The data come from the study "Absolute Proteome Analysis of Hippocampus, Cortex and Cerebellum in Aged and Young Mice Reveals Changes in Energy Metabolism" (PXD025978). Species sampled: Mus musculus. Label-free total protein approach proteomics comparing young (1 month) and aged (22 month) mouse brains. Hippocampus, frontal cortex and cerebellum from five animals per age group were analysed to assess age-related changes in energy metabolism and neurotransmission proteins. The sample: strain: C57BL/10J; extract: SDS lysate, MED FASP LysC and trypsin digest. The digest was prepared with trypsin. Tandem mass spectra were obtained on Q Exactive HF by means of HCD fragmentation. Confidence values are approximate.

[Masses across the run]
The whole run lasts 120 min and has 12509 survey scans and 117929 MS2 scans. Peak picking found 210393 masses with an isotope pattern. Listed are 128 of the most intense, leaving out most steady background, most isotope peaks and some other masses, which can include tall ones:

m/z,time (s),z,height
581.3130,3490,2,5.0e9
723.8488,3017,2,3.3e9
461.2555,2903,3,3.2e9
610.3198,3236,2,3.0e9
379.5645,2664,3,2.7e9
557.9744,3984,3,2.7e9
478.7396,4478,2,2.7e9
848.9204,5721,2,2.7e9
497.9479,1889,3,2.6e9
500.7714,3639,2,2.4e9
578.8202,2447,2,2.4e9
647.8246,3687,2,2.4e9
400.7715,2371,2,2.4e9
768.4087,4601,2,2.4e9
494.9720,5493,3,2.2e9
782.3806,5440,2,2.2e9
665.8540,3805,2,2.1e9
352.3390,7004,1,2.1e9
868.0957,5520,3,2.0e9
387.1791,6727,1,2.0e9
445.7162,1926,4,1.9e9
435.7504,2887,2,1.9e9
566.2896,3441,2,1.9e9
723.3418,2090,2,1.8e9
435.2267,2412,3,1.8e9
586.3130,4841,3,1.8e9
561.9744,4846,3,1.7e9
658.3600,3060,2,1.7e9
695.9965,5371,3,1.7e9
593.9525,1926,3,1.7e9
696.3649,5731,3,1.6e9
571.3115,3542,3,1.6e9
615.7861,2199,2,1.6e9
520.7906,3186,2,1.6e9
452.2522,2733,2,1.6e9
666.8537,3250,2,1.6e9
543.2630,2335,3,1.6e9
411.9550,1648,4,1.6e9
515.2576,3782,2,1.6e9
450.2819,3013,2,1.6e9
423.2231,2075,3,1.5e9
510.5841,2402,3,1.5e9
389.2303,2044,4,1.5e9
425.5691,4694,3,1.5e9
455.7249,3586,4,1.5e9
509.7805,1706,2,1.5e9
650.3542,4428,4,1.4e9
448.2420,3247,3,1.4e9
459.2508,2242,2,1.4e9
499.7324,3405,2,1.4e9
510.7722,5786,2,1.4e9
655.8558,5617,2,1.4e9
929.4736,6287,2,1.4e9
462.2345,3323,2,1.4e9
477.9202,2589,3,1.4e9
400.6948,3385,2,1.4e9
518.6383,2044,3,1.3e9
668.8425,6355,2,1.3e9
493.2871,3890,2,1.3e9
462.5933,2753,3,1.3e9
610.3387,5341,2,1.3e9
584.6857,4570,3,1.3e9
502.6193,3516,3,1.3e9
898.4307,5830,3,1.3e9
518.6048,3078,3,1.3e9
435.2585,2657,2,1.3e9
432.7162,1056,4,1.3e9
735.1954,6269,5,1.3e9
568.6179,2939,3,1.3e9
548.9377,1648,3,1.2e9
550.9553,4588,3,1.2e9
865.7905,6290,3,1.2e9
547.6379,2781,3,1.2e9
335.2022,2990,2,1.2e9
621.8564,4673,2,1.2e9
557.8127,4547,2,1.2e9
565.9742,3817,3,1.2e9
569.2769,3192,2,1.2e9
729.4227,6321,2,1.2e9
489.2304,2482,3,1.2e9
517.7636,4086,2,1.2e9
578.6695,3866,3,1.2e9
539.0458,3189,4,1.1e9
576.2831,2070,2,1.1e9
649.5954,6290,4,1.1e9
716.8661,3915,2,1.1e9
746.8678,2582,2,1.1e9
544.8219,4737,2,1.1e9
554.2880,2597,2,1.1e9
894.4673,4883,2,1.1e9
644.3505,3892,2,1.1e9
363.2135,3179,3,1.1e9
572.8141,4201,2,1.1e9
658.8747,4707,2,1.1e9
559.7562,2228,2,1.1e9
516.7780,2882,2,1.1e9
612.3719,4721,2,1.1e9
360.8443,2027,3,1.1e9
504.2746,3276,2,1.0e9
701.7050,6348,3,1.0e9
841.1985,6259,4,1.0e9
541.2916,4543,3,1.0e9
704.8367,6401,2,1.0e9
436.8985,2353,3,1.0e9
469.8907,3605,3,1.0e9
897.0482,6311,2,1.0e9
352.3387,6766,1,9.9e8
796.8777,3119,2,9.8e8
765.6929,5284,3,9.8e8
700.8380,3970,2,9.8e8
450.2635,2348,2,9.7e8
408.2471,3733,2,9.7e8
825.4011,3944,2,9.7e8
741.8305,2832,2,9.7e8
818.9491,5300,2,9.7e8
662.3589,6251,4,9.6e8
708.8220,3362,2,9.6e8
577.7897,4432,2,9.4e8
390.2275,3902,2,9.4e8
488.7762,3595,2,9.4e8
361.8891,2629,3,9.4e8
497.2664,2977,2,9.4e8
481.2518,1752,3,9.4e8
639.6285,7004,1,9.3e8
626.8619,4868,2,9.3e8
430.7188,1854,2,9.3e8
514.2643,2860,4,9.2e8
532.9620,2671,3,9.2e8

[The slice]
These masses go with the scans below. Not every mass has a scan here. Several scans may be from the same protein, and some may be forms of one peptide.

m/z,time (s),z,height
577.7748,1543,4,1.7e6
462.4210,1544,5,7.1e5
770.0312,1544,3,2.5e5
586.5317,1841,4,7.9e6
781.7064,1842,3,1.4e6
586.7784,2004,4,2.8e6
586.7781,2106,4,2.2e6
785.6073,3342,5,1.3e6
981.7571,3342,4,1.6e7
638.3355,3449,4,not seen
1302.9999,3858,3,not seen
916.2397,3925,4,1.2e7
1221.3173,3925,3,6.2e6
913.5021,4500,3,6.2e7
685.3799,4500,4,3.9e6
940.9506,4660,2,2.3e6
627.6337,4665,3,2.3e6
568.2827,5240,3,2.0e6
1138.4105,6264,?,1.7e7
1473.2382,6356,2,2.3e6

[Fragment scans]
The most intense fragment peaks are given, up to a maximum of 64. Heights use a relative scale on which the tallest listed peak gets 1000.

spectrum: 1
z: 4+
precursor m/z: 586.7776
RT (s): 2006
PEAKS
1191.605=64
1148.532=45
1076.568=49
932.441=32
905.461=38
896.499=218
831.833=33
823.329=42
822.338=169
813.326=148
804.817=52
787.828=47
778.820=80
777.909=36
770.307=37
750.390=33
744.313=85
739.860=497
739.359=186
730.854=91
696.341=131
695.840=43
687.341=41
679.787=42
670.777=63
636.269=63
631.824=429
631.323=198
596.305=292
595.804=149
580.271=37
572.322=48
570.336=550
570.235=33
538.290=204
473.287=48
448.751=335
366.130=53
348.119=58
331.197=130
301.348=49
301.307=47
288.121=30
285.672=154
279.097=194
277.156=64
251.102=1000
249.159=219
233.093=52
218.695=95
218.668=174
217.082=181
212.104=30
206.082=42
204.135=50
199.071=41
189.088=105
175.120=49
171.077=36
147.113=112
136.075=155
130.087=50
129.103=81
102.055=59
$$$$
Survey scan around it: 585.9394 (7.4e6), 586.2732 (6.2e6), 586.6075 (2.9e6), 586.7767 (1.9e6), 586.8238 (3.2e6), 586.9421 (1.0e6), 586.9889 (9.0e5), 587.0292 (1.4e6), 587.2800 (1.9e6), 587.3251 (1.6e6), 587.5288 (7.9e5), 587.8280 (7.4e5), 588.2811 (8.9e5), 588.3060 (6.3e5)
Assigned peaks:
102.055 → Imm-E
175.120 → y(1)
189.088 → a(2)
199.071 → b(2)-H2O
217.082 → b(2)
277.156 → y(5)-NH3 2+
285.672 → y(5) 2+
473.287 → y(4)
570.336 → y(5)
636.269 → b(13) 2+
670.777 → b(14)-H2O 2+
679.787 → b(14) 2+
687.341 → y(14)-H2O 2+
696.341 → y(14) 2+
744.313 → b(15) 2+
778.820 → b(16)-H2O 2+
787.828 → b(16) 2+
822.338 → b(8)-NH3
What it could be: {"N(deam)TQGGHSRNSSGSSESSLPNLAR": "probable, 85%"}
From: AP2-associated protein kinase 1 (Aak1, Q3UHJ0)

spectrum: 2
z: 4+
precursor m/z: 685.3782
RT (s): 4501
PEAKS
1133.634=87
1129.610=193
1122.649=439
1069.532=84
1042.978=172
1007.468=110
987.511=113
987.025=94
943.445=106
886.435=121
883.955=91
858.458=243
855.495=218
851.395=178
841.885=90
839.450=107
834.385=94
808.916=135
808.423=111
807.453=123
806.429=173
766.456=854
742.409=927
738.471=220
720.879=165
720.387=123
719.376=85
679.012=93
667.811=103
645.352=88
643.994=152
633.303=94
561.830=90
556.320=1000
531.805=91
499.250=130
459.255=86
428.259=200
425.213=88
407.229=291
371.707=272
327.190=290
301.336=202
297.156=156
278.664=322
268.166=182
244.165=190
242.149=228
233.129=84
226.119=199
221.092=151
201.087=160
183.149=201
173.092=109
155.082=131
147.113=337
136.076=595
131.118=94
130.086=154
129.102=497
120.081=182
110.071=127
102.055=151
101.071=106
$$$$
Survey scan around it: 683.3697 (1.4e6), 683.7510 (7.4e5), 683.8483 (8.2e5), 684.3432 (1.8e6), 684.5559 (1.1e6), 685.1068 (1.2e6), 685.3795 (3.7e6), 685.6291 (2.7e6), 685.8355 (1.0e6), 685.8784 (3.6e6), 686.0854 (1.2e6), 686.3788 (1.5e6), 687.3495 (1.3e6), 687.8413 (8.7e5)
Assigned peaks:
101.071 → Imm-Q
129.102 → y(1)-H2O
130.086 → y(1)-NH3
147.113 → y(1)
155.082 → int(GP)
173.092 → int(AT)
226.119 → int(QP)
244.165 → y(2)
268.166 → int(PGL)
278.664 → b(5) 2+
297.156 → int(PQA)
327.190 → b(6) 2+
371.707 → y(7) 2+
425.213 → int(PQAAG)
428.259 → b(4)
459.255 → y(4)
499.250 → int(PSVSQ)
531.805 → b(10) 2+
556.320 → b(5)
561.830 → y(11) 2+
645.352 → y(6)
742.409 → y(7)
766.456 → b(7)
855.495 → y(8)
987.025 → y(20) 2+
1122.649 → y(11)
1133.634 → b(11)
What it could be: {"RATVQPLPQAAGPSNQPGLLPSVSQPK": "secure, 99%"}
From: AP2-associated protein kinase 1 (Aak1, Q3UHJ0)

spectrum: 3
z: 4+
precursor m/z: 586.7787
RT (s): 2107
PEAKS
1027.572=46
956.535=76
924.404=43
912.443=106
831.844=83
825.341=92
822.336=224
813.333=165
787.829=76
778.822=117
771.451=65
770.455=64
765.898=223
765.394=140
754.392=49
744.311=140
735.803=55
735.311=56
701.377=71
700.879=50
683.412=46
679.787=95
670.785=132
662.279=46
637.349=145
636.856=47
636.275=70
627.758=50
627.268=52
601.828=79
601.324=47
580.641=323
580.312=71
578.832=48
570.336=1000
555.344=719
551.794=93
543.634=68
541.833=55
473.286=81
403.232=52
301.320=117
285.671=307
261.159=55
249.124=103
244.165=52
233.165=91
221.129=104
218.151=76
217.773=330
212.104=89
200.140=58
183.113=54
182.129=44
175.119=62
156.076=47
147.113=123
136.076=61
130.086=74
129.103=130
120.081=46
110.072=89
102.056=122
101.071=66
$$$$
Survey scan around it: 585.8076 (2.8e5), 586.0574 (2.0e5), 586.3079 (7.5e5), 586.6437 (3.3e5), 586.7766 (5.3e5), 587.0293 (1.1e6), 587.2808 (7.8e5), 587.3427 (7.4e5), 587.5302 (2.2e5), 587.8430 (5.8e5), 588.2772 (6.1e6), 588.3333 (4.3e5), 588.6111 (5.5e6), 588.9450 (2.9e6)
Assigned peaks:
101.071 → Imm-Q
102.056 → Imm-E
110.072 → Imm-H
175.119 → y(1)
285.671 → y(5) 2+
473.286 → y(4)
570.336 → y(5)
627.268 → b(13)-H2O 2+
627.758 → b(13)-NH3 2+
636.275 → b(13) 2+
670.785 → b(14)-H2O 2+
679.787 → b(14) 2+
683.412 → y(6)
735.311 → b(15)-H2O 2+
735.803 → b(15)-NH3 2+
744.311 → b(15) 2+
770.455 → y(7)
778.822 → b(16)-H2O 2+
787.829 → b(16) 2+
822.336 → b(8)-NH3
What it could be: {"N(deam)TQGGHSRNSSGSSESSLPNLAR": "uncertain, 45%", "NTQGGHSRN(deam)SSGSSESSLPNLAR": "outside chance, 35%"}
Too few site-determining ions to place the modification firmly.
From: AP2-associated protein kinase 1 (Aak1, Q3UHJ0), if the peptide is right

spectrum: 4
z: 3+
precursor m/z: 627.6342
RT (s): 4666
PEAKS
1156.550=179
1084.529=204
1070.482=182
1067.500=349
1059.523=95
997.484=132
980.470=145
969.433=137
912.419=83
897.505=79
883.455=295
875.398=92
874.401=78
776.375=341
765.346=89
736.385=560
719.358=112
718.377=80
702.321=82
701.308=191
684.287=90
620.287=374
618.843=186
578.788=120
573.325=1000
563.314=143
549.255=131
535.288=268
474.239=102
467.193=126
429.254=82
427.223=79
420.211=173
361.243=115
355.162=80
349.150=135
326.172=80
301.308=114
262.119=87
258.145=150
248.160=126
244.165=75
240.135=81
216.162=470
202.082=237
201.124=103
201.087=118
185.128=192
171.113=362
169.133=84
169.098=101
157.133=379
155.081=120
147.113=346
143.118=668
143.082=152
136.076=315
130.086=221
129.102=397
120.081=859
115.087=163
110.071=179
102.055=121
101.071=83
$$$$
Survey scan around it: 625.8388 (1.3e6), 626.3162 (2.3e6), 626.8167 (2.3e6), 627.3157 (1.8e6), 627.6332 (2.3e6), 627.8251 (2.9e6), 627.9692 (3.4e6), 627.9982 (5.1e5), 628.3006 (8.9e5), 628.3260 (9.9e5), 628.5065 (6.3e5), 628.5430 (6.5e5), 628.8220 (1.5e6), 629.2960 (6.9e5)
Assigned peaks:
102.055 → Imm-E
115.087 → a(2)
120.081 → Imm-F
129.102 → y(1)-H2O
130.086 → y(1)-NH3
143.082 → b(2)
147.113 → y(1)
258.145 → y(2)-H2O
262.119 → int(GFG)
349.150 → int(SGFG)
420.211 → y(4)
549.255 → y(5)
620.287 → y(6)
684.287 → b(7)-NH3
701.308 → b(7)
719.358 → y(7)
776.375 → y(8)
980.470 → y(10)
1067.500 → y(11)
What it could be: {"AAEDSNLISGFGVAEGSEK": "secure, 99%"}
From: AP2-associated protein kinase 1 (Aak1, Q3UHJ0)

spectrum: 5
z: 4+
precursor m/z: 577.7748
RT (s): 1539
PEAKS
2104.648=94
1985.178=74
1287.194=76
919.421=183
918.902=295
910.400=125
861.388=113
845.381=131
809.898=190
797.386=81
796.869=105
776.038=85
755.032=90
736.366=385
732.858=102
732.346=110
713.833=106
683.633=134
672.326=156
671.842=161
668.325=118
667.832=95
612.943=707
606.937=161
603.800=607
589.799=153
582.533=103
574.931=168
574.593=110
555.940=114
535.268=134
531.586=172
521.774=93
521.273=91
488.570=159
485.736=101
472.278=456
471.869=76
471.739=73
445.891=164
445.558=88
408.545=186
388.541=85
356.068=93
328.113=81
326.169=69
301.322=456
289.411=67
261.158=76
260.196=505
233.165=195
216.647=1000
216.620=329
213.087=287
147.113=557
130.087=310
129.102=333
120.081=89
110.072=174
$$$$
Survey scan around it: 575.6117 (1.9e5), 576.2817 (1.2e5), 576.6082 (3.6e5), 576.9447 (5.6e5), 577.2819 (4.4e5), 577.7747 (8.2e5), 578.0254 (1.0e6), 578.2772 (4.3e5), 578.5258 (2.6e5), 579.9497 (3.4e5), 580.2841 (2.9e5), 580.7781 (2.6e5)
Assigned peaks:
110.072 → Imm-H
129.102 → y(1)-H2O
130.087 → y(1)-NH3
147.113 → y(1)
213.087 → int(DP)
260.196 → y(2)
326.169 → int(PDI)
328.113 → int(DPD)
445.558 → b(10) 3+
472.278 → y(4)
485.736 → b(7) 2+
488.570 → b(11) 3+
531.586 → b(12) 3+
535.268 → b(8) 2+
574.593 → b(13) 3+
574.931 → b(13) 3+ M+1
603.800 → b(9) 2+
612.943 → b(14) 3+
667.832 → b(10) 2+
683.633 → b(16) 3+
732.346 → b(11) 2+
796.869 → b(12) 2+
845.381 → y(7)
861.388 → b(13) 2+
910.400 → b(14)-NH3 2+
918.902 → b(14) 2+
What it could be: {"ERMRPYHVHQEEEDPDIK": "secure, 99%"}
From: Ras-specific guanine nucleotide-releasing factor 2 (Rasgrf2, P70392)

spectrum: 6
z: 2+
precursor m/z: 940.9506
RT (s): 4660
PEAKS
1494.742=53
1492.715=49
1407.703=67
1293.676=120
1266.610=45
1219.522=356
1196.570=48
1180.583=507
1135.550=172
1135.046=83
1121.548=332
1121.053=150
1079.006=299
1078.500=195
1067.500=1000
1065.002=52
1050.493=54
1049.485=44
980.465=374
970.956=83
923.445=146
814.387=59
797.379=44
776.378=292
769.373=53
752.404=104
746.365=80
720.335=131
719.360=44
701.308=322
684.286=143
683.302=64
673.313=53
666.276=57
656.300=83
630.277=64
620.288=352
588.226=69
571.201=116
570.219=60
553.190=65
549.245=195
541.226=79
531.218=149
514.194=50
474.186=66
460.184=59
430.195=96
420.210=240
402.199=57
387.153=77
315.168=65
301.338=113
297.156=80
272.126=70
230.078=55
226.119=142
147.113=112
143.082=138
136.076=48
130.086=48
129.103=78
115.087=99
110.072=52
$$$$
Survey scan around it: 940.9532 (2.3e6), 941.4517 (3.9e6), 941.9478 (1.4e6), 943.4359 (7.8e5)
The same neutral mass as scan 4, at another charge and at about the same time. The peaks in common include that scan's y(1), y(4), y(5), y(6), y(7), y(8), y(10) and y(11).
Assigned peaks:
115.087 → a(2)
129.103 → y(1)-H2O
130.086 → y(1)-NH3
143.082 → b(2)
147.113 → y(1)
272.126 → b(3)
297.156 → int(SNL-H2O)
315.168 → int(SNL)
387.153 → b(4)
402.199 → y(4)-H2O
420.210 → y(4)
430.195 → int(DSNL)
474.186 → b(5)
549.245 → y(5)
570.219 → b(6)-H2O
571.201 → b(6)-NH3
588.226 → b(6)
620.288 → y(6)
673.313 → a(7)
683.302 → b(7)-H2O
684.286 → b(7)-NH3
701.308 → b(7)
719.360 → y(7)
776.378 → y(8)
797.379 → b(8)-NH3
814.387 → b(8)
923.445 → y(9)
980.465 → y(10)
1049.485 → y(11)-H2O
1050.493 → y(11)-H2O M+1
1067.500 → y(11)
1180.583 → y(12)
1293.676 → y(13)
1407.703 → y(14)
1494.742 → y(15)
What it could be: {"AAEDSNLISGFGVAEGSEK": "secure, 99%"}
From: AP2-associated protein kinase 1 (Aak1, Q3UHJ0)

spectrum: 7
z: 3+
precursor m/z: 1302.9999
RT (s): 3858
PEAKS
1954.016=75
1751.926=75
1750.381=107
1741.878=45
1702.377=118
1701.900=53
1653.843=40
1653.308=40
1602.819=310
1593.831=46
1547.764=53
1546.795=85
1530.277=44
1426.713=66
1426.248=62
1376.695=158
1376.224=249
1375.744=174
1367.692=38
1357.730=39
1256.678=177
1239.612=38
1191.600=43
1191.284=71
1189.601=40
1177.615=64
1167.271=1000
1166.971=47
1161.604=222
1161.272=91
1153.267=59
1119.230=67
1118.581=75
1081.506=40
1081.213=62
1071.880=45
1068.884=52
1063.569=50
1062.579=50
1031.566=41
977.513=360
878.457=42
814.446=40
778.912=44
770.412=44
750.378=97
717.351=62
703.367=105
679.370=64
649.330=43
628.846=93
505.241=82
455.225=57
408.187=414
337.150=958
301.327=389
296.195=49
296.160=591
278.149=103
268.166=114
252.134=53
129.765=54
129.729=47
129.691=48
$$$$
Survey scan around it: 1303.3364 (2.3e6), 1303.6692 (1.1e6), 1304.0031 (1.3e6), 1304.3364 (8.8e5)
Assigned peaks:
268.166 → int(GLP)
278.149 → int(PPT-H2O)
296.160 → int(PPT)
337.150 → b(3)
408.187 → b(4)
455.225 → int(TPQQ)
505.241 → b(5)
628.846 → y(10) 2+
649.330 → int(PPTPQQ)
679.370 → y(11) 2+
770.412 → y(13)-NH3 2+
778.912 → y(13) 2+
814.446 → y(14) 2+
878.457 → y(15) 2+
977.513 → y(17) 2+
1031.566 → y(8)
1062.579 → y(19) 2+
1256.678 → y(10)
1357.730 → y(11)
1375.744 → y(25) 2+
1426.248 → y(26) 2+
1426.713 → b(14)
1593.831 → y(29)-H2O 2+
1602.819 → y(29) 2+
1701.900 → y(31) 2+
1741.878 → y(32)-NH3 2+
1750.381 → y(32) 2+
1954.016 → y(17)
What it could be: {"(pyro)-QPQAPPTPQQTPATQTQGLPTQAQATPQHQQQHLLK": "probable, 90%"}
From: AP2-associated protein kinase 1 (Aak1, Q3UHJ0)

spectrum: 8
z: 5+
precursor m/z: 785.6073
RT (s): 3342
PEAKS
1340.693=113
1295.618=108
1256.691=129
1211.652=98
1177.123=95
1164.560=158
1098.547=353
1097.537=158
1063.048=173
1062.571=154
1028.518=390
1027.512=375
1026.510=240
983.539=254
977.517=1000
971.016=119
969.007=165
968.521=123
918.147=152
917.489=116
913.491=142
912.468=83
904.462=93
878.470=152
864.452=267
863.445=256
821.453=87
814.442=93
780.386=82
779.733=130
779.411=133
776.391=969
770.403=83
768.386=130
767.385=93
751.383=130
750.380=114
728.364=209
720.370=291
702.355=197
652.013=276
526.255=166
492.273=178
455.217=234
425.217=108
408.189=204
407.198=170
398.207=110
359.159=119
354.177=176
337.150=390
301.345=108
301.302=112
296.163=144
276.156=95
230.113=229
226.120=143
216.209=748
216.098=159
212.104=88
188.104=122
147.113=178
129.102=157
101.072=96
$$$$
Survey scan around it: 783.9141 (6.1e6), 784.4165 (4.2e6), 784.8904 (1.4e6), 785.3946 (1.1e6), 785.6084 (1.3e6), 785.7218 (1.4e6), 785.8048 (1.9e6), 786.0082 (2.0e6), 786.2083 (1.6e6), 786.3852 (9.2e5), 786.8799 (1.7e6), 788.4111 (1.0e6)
Against scan 7, this peptide measures about 17.02 Da heavier. Recurring here: scan 7's y(10), y(14) 2+, y(15) 2+, y(17) 2+ and y(19) 2+. Shifted by that mass: scan 7's b(3) to 354.177, b(4) to 425.217.
Assigned peaks:
101.072 → a(1)
129.102 → y(1)-H2O
147.113 → y(1)
226.120 → b(2)
296.163 → int(PPT)
337.150 → b(3)-NH3
354.177 → b(3)
398.207 → int(QTPA)
407.198 → b(4)-H2O
408.189 → b(4)-NH3
425.217 → b(4)
652.013 → y(17) 3+
702.355 → b(7)-H2O
720.370 → b(7)
770.403 → y(13)-NH3 2+
814.442 → y(14) 2+
878.470 → y(15) 2+
917.489 → y(25) 3+
968.521 → y(17)-H2O 2+
969.007 → y(17)-NH3 2+
977.517 → y(17) 2+
1062.571 → y(19) 2+
1177.123 → y(21) 2+
1256.691 → y(10)
1340.693 → y(11)-NH3
What it could be: {"QPQAPPTPQQTPATQTQGLPTQAQATPQHQQQHLLK": "probable, 90%"}
From: AP2-associated protein kinase 1 (Aak1, Q3UHJ0)

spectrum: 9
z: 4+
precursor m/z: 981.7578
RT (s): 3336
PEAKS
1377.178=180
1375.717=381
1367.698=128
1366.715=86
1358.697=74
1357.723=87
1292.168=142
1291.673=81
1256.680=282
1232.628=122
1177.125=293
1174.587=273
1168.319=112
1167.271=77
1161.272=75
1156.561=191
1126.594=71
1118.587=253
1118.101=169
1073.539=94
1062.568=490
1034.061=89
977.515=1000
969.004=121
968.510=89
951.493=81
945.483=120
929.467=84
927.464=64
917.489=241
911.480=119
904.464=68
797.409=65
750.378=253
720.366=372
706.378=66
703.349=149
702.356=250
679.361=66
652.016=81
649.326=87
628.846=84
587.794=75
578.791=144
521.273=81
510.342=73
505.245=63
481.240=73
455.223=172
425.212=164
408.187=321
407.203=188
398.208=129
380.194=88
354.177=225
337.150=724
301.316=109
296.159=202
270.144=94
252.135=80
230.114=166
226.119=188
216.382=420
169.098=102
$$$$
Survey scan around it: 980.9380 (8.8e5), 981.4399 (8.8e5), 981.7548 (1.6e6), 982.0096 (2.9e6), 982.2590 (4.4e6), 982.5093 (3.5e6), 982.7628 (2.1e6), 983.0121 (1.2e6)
Same neutral mass as scan 8, at another charge and at about the same time. The peaks in common include scan 8's b(4), b(7), y(10), y(17) 2+, y(17) 3+, y(19) 2+, y(21) 2+ and y(25) 3+.
Assigned peaks:
169.098 → int(AP)
226.119 → b(2)
230.114 → int(QT)
252.135 → int(TPA-H2O)
270.144 → int(TPA)
296.159 → int(PPT)
337.150 → b(3)-NH3
354.177 → b(3)
407.203 → b(4)-H2O
408.187 → b(4)-NH3
425.212 → b(4)
455.223 → int(TPQQ)
505.245 → b(5)-NH3
510.342 → y(4)
521.273 → int(PPTPQ)
628.846 → y(10) 2+
649.326 → int(PPTPQQ)
652.016 → y(17) 3+
679.361 → y(11) 2+
702.356 → b(7)-H2O
703.349 → b(7)-NH3
706.378 → y(12)-NH3 2+
720.366 → b(7)
917.489 → y(25) 3+
927.464 → b(9)-H2O
945.483 → b(9)
968.510 → y(17)-H2O 2+
969.004 → y(17)-NH3 2+
977.515 → y(17) 2+
1034.061 → y(18) 2+
1062.568 → y(19) 2+
1073.539 → b(10)
1118.101 → y(20)-NH3 2+
1126.594 → y(20) 2+
1156.561 → b(11)-H2O
1167.271 → y(32) 3+
1174.587 → b(11)
1177.125 → y(21) 2+
1232.628 → y(22)-NH3 2+
1256.680 → y(10)
1291.673 → y(23) 2+
1292.168 → y(23) 2+ M+1
1357.723 → y(11)
1366.715 → y(25)-H2O 2+
1375.717 → y(25) 2+
What it could be: {"QPQAPPTPQQTPATQTQGLPTQAQATPQHQQQHLLK": "probable, 90%"}
From: AP2-associated protein kinase 1 (Aak1, Q3UHJ0)

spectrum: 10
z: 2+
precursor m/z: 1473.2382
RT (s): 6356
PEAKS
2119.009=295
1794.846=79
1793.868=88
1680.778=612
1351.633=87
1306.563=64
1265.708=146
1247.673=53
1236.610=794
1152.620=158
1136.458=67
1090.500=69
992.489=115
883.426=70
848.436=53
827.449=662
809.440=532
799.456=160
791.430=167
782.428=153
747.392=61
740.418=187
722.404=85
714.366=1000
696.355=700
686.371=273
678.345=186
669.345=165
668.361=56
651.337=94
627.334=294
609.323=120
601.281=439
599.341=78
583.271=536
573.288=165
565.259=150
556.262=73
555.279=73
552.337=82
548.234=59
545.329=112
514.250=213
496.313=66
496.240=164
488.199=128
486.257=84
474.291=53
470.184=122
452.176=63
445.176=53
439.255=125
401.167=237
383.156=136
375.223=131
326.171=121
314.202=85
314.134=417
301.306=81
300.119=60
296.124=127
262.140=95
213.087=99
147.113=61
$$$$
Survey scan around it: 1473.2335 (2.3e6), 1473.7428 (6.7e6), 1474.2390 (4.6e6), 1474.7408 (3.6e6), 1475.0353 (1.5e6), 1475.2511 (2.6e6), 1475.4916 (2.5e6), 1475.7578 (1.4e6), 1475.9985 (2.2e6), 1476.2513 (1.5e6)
Assigned peaks:
147.113 → y(1)
213.087 → int(PD)
262.140 → y(2)
296.124 → int(PDT-H2O)
300.119 → b(3)
314.134 → int(PDT)
326.171 → int(LPD)
375.223 → y(3)
383.156 → b(4)-H2O
401.167 → b(4)
439.255 → int(LLPD)
445.176 → int(PMTD)
470.184 → b(5)-H2O
474.291 → y(4)
488.199 → b(5)
514.250 → int(PDTSL)
545.329 → y(5)
573.288 → a(6)
583.271 → b(6)-H2O
601.281 → b(6)
627.334 → int(PDTSLL)
686.371 → a(7)
696.355 → b(7)-H2O
714.366 → b(7)
747.392 → y(7)
799.456 → a(8)
809.440 → b(8)-H2O
827.449 → b(8)
848.436 → y(8)
992.489 → y(10)
1152.620 → b(11)
1236.610 → y(12)
1265.708 → b(12)
1351.633 → y(13)
1680.778 → y(16)
1793.868 → y(17)
2119.009 → y(20)
What it could be: {"SPDTSLLLPDLLPMTDPFGSTSDAVIDK": "secure, 99%"}
From: AP2-associated protein kinase 1 (Aak1, Q3UHJ0)

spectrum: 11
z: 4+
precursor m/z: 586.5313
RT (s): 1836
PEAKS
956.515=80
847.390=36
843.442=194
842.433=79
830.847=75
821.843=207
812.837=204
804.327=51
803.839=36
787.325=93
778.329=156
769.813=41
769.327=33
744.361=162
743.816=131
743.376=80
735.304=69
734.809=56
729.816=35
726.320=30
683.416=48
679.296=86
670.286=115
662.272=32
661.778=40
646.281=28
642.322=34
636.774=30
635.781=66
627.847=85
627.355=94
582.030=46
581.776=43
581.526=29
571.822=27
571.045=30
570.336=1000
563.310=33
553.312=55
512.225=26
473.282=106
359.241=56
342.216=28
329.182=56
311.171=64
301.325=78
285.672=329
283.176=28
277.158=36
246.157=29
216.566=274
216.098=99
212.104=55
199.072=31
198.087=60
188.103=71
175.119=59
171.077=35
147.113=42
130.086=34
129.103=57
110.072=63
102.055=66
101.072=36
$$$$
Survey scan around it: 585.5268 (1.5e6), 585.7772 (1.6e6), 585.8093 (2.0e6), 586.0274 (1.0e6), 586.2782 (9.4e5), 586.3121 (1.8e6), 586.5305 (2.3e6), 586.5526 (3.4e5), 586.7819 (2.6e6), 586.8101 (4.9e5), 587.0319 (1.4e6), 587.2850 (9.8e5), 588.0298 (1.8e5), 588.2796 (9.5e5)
Compared with scan 1, the neutral mass is about 0.99 Da lighter. Shared peaks include that scan's y(1), y(4), y(5) and y(5) 2+. Shifted by that mass, divided by the ion's charge: scan 1's b(2) to 216.098, b(13) 2+ to 635.781, b(14) 2+ to 679.296, b(15) 2+ to 743.816, b(16) 2+ to 787.325.
Assigned peaks:
101.072 → Imm-Q
102.055 → Imm-E
110.072 → Imm-H
175.119 → y(1)
188.103 → a(2)
198.087 → b(2)-H2O
199.072 → b(2)-NH3
212.104 → int(PN)
216.098 → b(2)
246.157 → y(2)
277.158 → y(5)-NH3 2+
285.672 → y(5) 2+
342.216 → y(6) 2+
359.241 → y(3)
473.282 → y(4)
553.312 → y(5)-NH3
570.336 → y(5)
582.030 → prec-H2O 4+
635.781 → b(13) 2+
670.286 → b(14)-H2O 2+
679.296 → b(14) 2+
683.416 → y(6)
734.809 → b(15)-H2O 2+
735.304 → b(15)-NH3 2+
743.816 → b(15) 2+
744.361 → y(15)-H2O 2+
778.329 → b(16)-H2O 2+
787.325 → b(16) 2+
821.843 → b(17)-H2O 2+
830.847 → b(17) 2+
What it could be: {"NTQGGHSRNSSGSSESSLPNLAR": "secure, 99%"}
From: AP2-associated protein kinase 1 (Aak1, Q3UHJ0)

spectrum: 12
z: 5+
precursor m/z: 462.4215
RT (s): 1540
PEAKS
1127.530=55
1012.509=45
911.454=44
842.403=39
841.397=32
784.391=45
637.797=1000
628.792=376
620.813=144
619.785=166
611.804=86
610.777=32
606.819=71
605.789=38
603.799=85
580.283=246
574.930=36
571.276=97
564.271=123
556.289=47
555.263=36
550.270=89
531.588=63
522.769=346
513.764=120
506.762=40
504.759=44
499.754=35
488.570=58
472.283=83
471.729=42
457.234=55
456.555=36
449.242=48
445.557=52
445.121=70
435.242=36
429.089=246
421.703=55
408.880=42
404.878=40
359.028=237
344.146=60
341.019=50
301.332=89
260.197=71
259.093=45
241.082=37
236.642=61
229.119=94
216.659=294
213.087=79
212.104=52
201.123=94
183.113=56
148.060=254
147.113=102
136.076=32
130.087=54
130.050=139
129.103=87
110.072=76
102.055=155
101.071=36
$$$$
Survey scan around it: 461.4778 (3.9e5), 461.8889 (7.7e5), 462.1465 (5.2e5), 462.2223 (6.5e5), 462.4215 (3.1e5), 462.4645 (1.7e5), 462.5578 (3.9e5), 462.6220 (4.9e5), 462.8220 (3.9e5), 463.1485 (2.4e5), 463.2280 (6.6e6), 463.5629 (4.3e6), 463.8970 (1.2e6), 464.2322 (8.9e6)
The same neutral mass as scan 5, in a different charge state and at about the same time. The peaks in common include that scan's b(9) 2+, b(10) 3+, b(11) 3+, b(12) 3+, y(1) and y(2).
Assigned peaks:
101.071 → Imm-Q
102.055 → a(1)
110.072 → Imm-H
129.103 → y(1)-H2O
130.087 → y(1)-NH3
136.076 → Imm-Y
147.113 → y(1)
236.642 → y(4) 2+
260.197 → y(2)
445.557 → b(10) 3+
488.570 → b(11) 3+
531.588 → b(12) 3+
603.799 → b(9) 2+
What it could be: {"ERMRPYHVHQEEEDPDIK": "probable, 90%"}
From: Ras-specific guanine nucleotide-releasing factor 2 (Rasgrf2, P70392)

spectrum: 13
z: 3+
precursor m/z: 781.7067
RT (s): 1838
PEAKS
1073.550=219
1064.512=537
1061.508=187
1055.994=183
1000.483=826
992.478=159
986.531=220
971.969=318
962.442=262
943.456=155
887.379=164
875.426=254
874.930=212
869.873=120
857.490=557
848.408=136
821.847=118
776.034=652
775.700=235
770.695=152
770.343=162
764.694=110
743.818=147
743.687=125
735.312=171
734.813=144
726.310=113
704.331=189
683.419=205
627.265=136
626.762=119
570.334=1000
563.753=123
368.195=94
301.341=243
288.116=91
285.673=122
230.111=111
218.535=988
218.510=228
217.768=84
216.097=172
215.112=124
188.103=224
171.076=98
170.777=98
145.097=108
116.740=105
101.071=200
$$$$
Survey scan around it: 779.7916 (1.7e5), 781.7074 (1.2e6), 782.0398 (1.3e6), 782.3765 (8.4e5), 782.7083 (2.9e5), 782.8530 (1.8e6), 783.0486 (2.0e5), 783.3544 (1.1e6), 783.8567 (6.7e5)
The same neutral mass as scan 11, at another charge and at about the same time. Shared peaks include that scan's b(2), b(15) 2+, y(5), y(5) 2+ and y(6).
Assigned peaks:
101.071 → Imm-Q
188.103 → a(2)
216.097 → b(2)
285.673 → y(5) 2+
563.753 → b(11) 2+
570.334 → y(5)
627.265 → b(13)-NH3 2+
683.419 → y(6)
734.813 → b(15)-H2O 2+
735.312 → b(15)-NH3 2+
743.687 → y(22) 3+
743.818 → b(15) 2+
775.700 → prec-H2O 3+
776.034 → prec-NH3 3+
821.847 → b(17)-H2O 2+
857.490 → y(8)
874.930 → y(17) 2+
875.426 → y(17) 2+ M+1
887.379 → b(18) 2+
943.456 → y(18) 2+
971.969 → y(19) 2+
986.531 → y(9)
1000.483 → y(20) 2+
1055.994 → y(21)-NH3 2+
1064.512 → y(21) 2+
1073.550 → y(10)
What it could be: {"NTQGGHSRNSSGSSESSLPNLAR": "secure, 99%"}
From: AP2-associated protein kinase 1 (Aak1, Q3UHJ0)

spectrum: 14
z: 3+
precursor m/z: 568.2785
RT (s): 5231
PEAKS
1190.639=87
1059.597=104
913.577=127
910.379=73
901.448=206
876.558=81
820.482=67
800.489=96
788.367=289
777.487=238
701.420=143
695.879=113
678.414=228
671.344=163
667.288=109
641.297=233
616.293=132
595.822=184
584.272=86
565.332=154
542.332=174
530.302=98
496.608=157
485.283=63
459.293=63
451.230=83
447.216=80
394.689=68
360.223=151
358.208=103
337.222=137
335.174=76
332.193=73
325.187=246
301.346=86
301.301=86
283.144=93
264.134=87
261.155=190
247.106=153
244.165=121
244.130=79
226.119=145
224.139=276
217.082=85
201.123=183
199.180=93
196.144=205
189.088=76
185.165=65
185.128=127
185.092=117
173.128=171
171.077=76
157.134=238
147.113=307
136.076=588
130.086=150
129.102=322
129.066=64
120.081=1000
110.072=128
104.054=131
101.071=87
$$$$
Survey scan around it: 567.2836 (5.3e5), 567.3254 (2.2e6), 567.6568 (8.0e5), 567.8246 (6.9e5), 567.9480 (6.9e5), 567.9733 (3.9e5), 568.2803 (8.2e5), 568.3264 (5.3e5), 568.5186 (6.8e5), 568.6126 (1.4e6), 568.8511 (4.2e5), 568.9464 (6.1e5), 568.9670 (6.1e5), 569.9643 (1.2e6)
Assigned peaks:
101.071 → a(1)
110.072 → Imm-H
120.081 → Imm-F
129.102 → y(1)-H2O
130.086 → y(1)-NH3
136.076 → Imm-Y
147.113 → y(1)
264.134 → a(2)
332.193 → y(3)
394.689 → y(7) 2+
447.216 → y(4)
451.230 → y(8) 2+
584.272 → y(5)
641.297 → y(6)
788.367 → y(7)
901.448 → y(8)
What it could be: {"QYYFTVLFGHDGQK": "secure, 99%"}
From: Ras-specific guanine nucleotide-releasing factor 2 (Rasgrf2, P70392)

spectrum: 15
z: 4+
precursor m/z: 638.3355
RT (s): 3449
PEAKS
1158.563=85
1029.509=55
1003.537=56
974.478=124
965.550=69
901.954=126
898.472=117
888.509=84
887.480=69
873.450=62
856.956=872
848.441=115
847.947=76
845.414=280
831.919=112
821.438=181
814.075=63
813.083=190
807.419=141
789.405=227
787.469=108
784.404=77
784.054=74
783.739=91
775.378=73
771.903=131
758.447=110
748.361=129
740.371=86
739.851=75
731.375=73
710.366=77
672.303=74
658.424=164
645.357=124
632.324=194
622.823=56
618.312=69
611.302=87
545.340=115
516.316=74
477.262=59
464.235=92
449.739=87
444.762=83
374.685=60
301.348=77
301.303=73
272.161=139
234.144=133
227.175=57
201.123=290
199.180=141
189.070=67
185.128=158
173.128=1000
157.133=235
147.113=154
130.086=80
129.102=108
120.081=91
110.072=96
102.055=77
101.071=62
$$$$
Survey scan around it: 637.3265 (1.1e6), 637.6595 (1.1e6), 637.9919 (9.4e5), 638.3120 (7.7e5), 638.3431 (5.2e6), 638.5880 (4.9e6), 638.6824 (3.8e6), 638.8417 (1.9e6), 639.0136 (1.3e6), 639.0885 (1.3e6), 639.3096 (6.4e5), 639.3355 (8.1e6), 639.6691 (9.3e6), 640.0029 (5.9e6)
Assigned peaks:
101.071 → Imm-Q
102.055 → Imm-E
110.072 → Imm-H
129.102 → y(1)-H2O
130.086 → y(1)-NH3
147.113 → y(1)
157.133 → a(2)
185.128 → b(2)
444.762 → y(7) 2+
545.340 → y(4)
658.424 → y(5)
710.366 → b(12) 2+
787.469 → y(6)
789.405 → y(19) 3+
813.083 → y(20) 3+
831.919 → b(14) 2+
888.509 → y(7)
1003.537 → y(8)
What it could be: {"IATNQLRHQLEDQDTEIERLK": "probable, 90%"}
From: Ras-specific guanine nucleotide-releasing factor 2 (Rasgrf2, P70392)
Looks chimeric with: LLGRQQSDMELEIQQK [z=3] - b(2) 227.175, y(4) 516.316, y(5) 645.357, y(7) 887.480, b(8) 898.472, b(9) 1029.509, b(10) 1158.563

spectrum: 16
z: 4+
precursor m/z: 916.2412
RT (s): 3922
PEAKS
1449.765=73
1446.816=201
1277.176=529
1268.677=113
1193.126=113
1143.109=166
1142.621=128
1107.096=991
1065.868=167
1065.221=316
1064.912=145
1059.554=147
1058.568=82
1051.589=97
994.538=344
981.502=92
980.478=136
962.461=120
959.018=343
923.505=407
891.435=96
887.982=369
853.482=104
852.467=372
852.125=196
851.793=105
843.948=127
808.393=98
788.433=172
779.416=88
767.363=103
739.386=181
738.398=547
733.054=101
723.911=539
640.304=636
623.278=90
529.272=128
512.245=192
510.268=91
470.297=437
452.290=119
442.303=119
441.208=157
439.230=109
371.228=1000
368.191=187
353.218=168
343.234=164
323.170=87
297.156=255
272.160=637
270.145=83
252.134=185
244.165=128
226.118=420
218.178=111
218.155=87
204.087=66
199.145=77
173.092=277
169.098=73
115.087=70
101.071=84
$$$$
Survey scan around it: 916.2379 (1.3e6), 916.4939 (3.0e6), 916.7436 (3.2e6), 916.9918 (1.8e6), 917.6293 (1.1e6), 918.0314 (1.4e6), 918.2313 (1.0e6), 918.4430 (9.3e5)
Assigned peaks:
101.071 → Imm-Q
169.098 → int(PA)
173.092 → b(2)
199.145 → int(VV)
226.118 → int(PQ)
244.165 → y(2)
252.134 → int(PAT-H2O)
270.145 → int(PAT)
272.160 → b(3)
297.156 → int(AQP)
343.234 → a(4)
353.218 → b(4)-H2O
368.191 → int(AQPA)
371.228 → b(4)
439.230 → int(PQAAA)
441.208 → int(PQSQ)
442.303 → a(5)
452.290 → b(5)-H2O
470.297 → b(5)
510.268 → int(PQAAAA)
512.245 → int(PQSQA)
640.304 → int(PQSQAQ)
723.911 → y(13) 2+
738.398 → y(21) 3+
788.433 → y(14) 2+
843.948 → y(15)-NH3 2+
851.793 → y(25) 3+
852.125 → y(25) 3+ M+1
852.467 → y(15) 2+
887.982 → y(16) 2+
923.505 → y(17) 2+
959.018 → y(18) 2+
994.538 → y(19) 2+
1051.589 → y(9)
1058.568 → y(20) 2+
1107.096 → y(21) 2+
1142.621 → y(22) 2+
1193.126 → y(23) 2+
1268.677 → y(25)-NH3 2+
1277.176 → y(25) 2+
1446.816 → y(13)
1449.765 → b(15)
What it could be: {"TAVVVPQSQAQPATAPQAAAAQEPGQIQAPVRQQPK": "secure, 99%"}
From: AP2-associated protein kinase 1 (Aak1, Q3UHJ0)

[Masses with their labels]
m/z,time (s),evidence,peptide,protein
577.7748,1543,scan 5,ERMRPYHVHQEEEDPDIK,Rasgrf2
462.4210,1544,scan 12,ERMRPYHVHQEEEDPDIK,Rasgrf2
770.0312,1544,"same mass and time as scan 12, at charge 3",ERMRPYHVHQEEEDPDIK,Rasgrf2
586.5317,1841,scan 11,NTQGGHSRNSSGSSESSLPNLAR,Aak1
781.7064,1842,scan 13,NTQGGHSRNSSGSSESSLPNLAR,Aak1
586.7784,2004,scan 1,N(deam)TQGGHSRNSSGSSESSLPNLAR,Aak1
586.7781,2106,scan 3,N(deam)TQGGHSRNSSGSSESSLPNLAR (only a guess),"Aak1, if the peptide is right"
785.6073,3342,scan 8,QPQAPPTPQQTPATQTQGLPTQAQATPQHQQQHLLK,Aak1
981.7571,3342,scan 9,QPQAPPTPQQTPATQTQGLPTQAQATPQHQQQHLLK,Aak1
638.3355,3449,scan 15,IATNQLRHQLEDQDTEIERLK,Rasgrf2
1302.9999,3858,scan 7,(pyro)-QPQAPPTPQQTPATQTQGLPTQAQATPQHQQQHLLK,Aak1
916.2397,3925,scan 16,TAVVVPQSQAQPATAPQAAAAQEPGQIQAPVRQQPK,Aak1
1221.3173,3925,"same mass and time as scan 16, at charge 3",TAVVVPQSQAQPATAPQAAAAQEPGQIQAPVRQQPK,Aak1
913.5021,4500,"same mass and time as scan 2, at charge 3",RATVQPLPQAAGPSNQPGLLPSVSQPK,Aak1
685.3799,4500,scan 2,RATVQPLPQAAGPSNQPGLLPSVSQPK,Aak1
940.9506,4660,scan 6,AAEDSNLISGFGVAEGSEK,Aak1
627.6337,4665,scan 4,AAEDSNLISGFGVAEGSEK,Aak1
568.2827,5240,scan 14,QYYFTVLFGHDGQK,Rasgrf2
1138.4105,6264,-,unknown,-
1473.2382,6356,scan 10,SPDTSLLLPDLLPMTDPFGSTSDAVIDK,Aak1

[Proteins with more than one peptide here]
- Scans 1, 2, 4, 6, 7, 8, 9, 10, 11, 13 and 16: 6 peptides of AP2-associated protein kinase 1 (Aak1, Q3UHJ0). These scans cover residues 393-419, 435-470, 565-600, 795-822, 892-910 and 926-948 of its 959 residues. Scan 3 may belong here too.
- Scans 5, 12, 14 and 15: 3 peptides of Ras-specific guanine nucleotide-releasing factor 2 (Rasgrf2, P70392). These scans cover residues 96-109, 159-179 and 190-207 of its 1189 residues.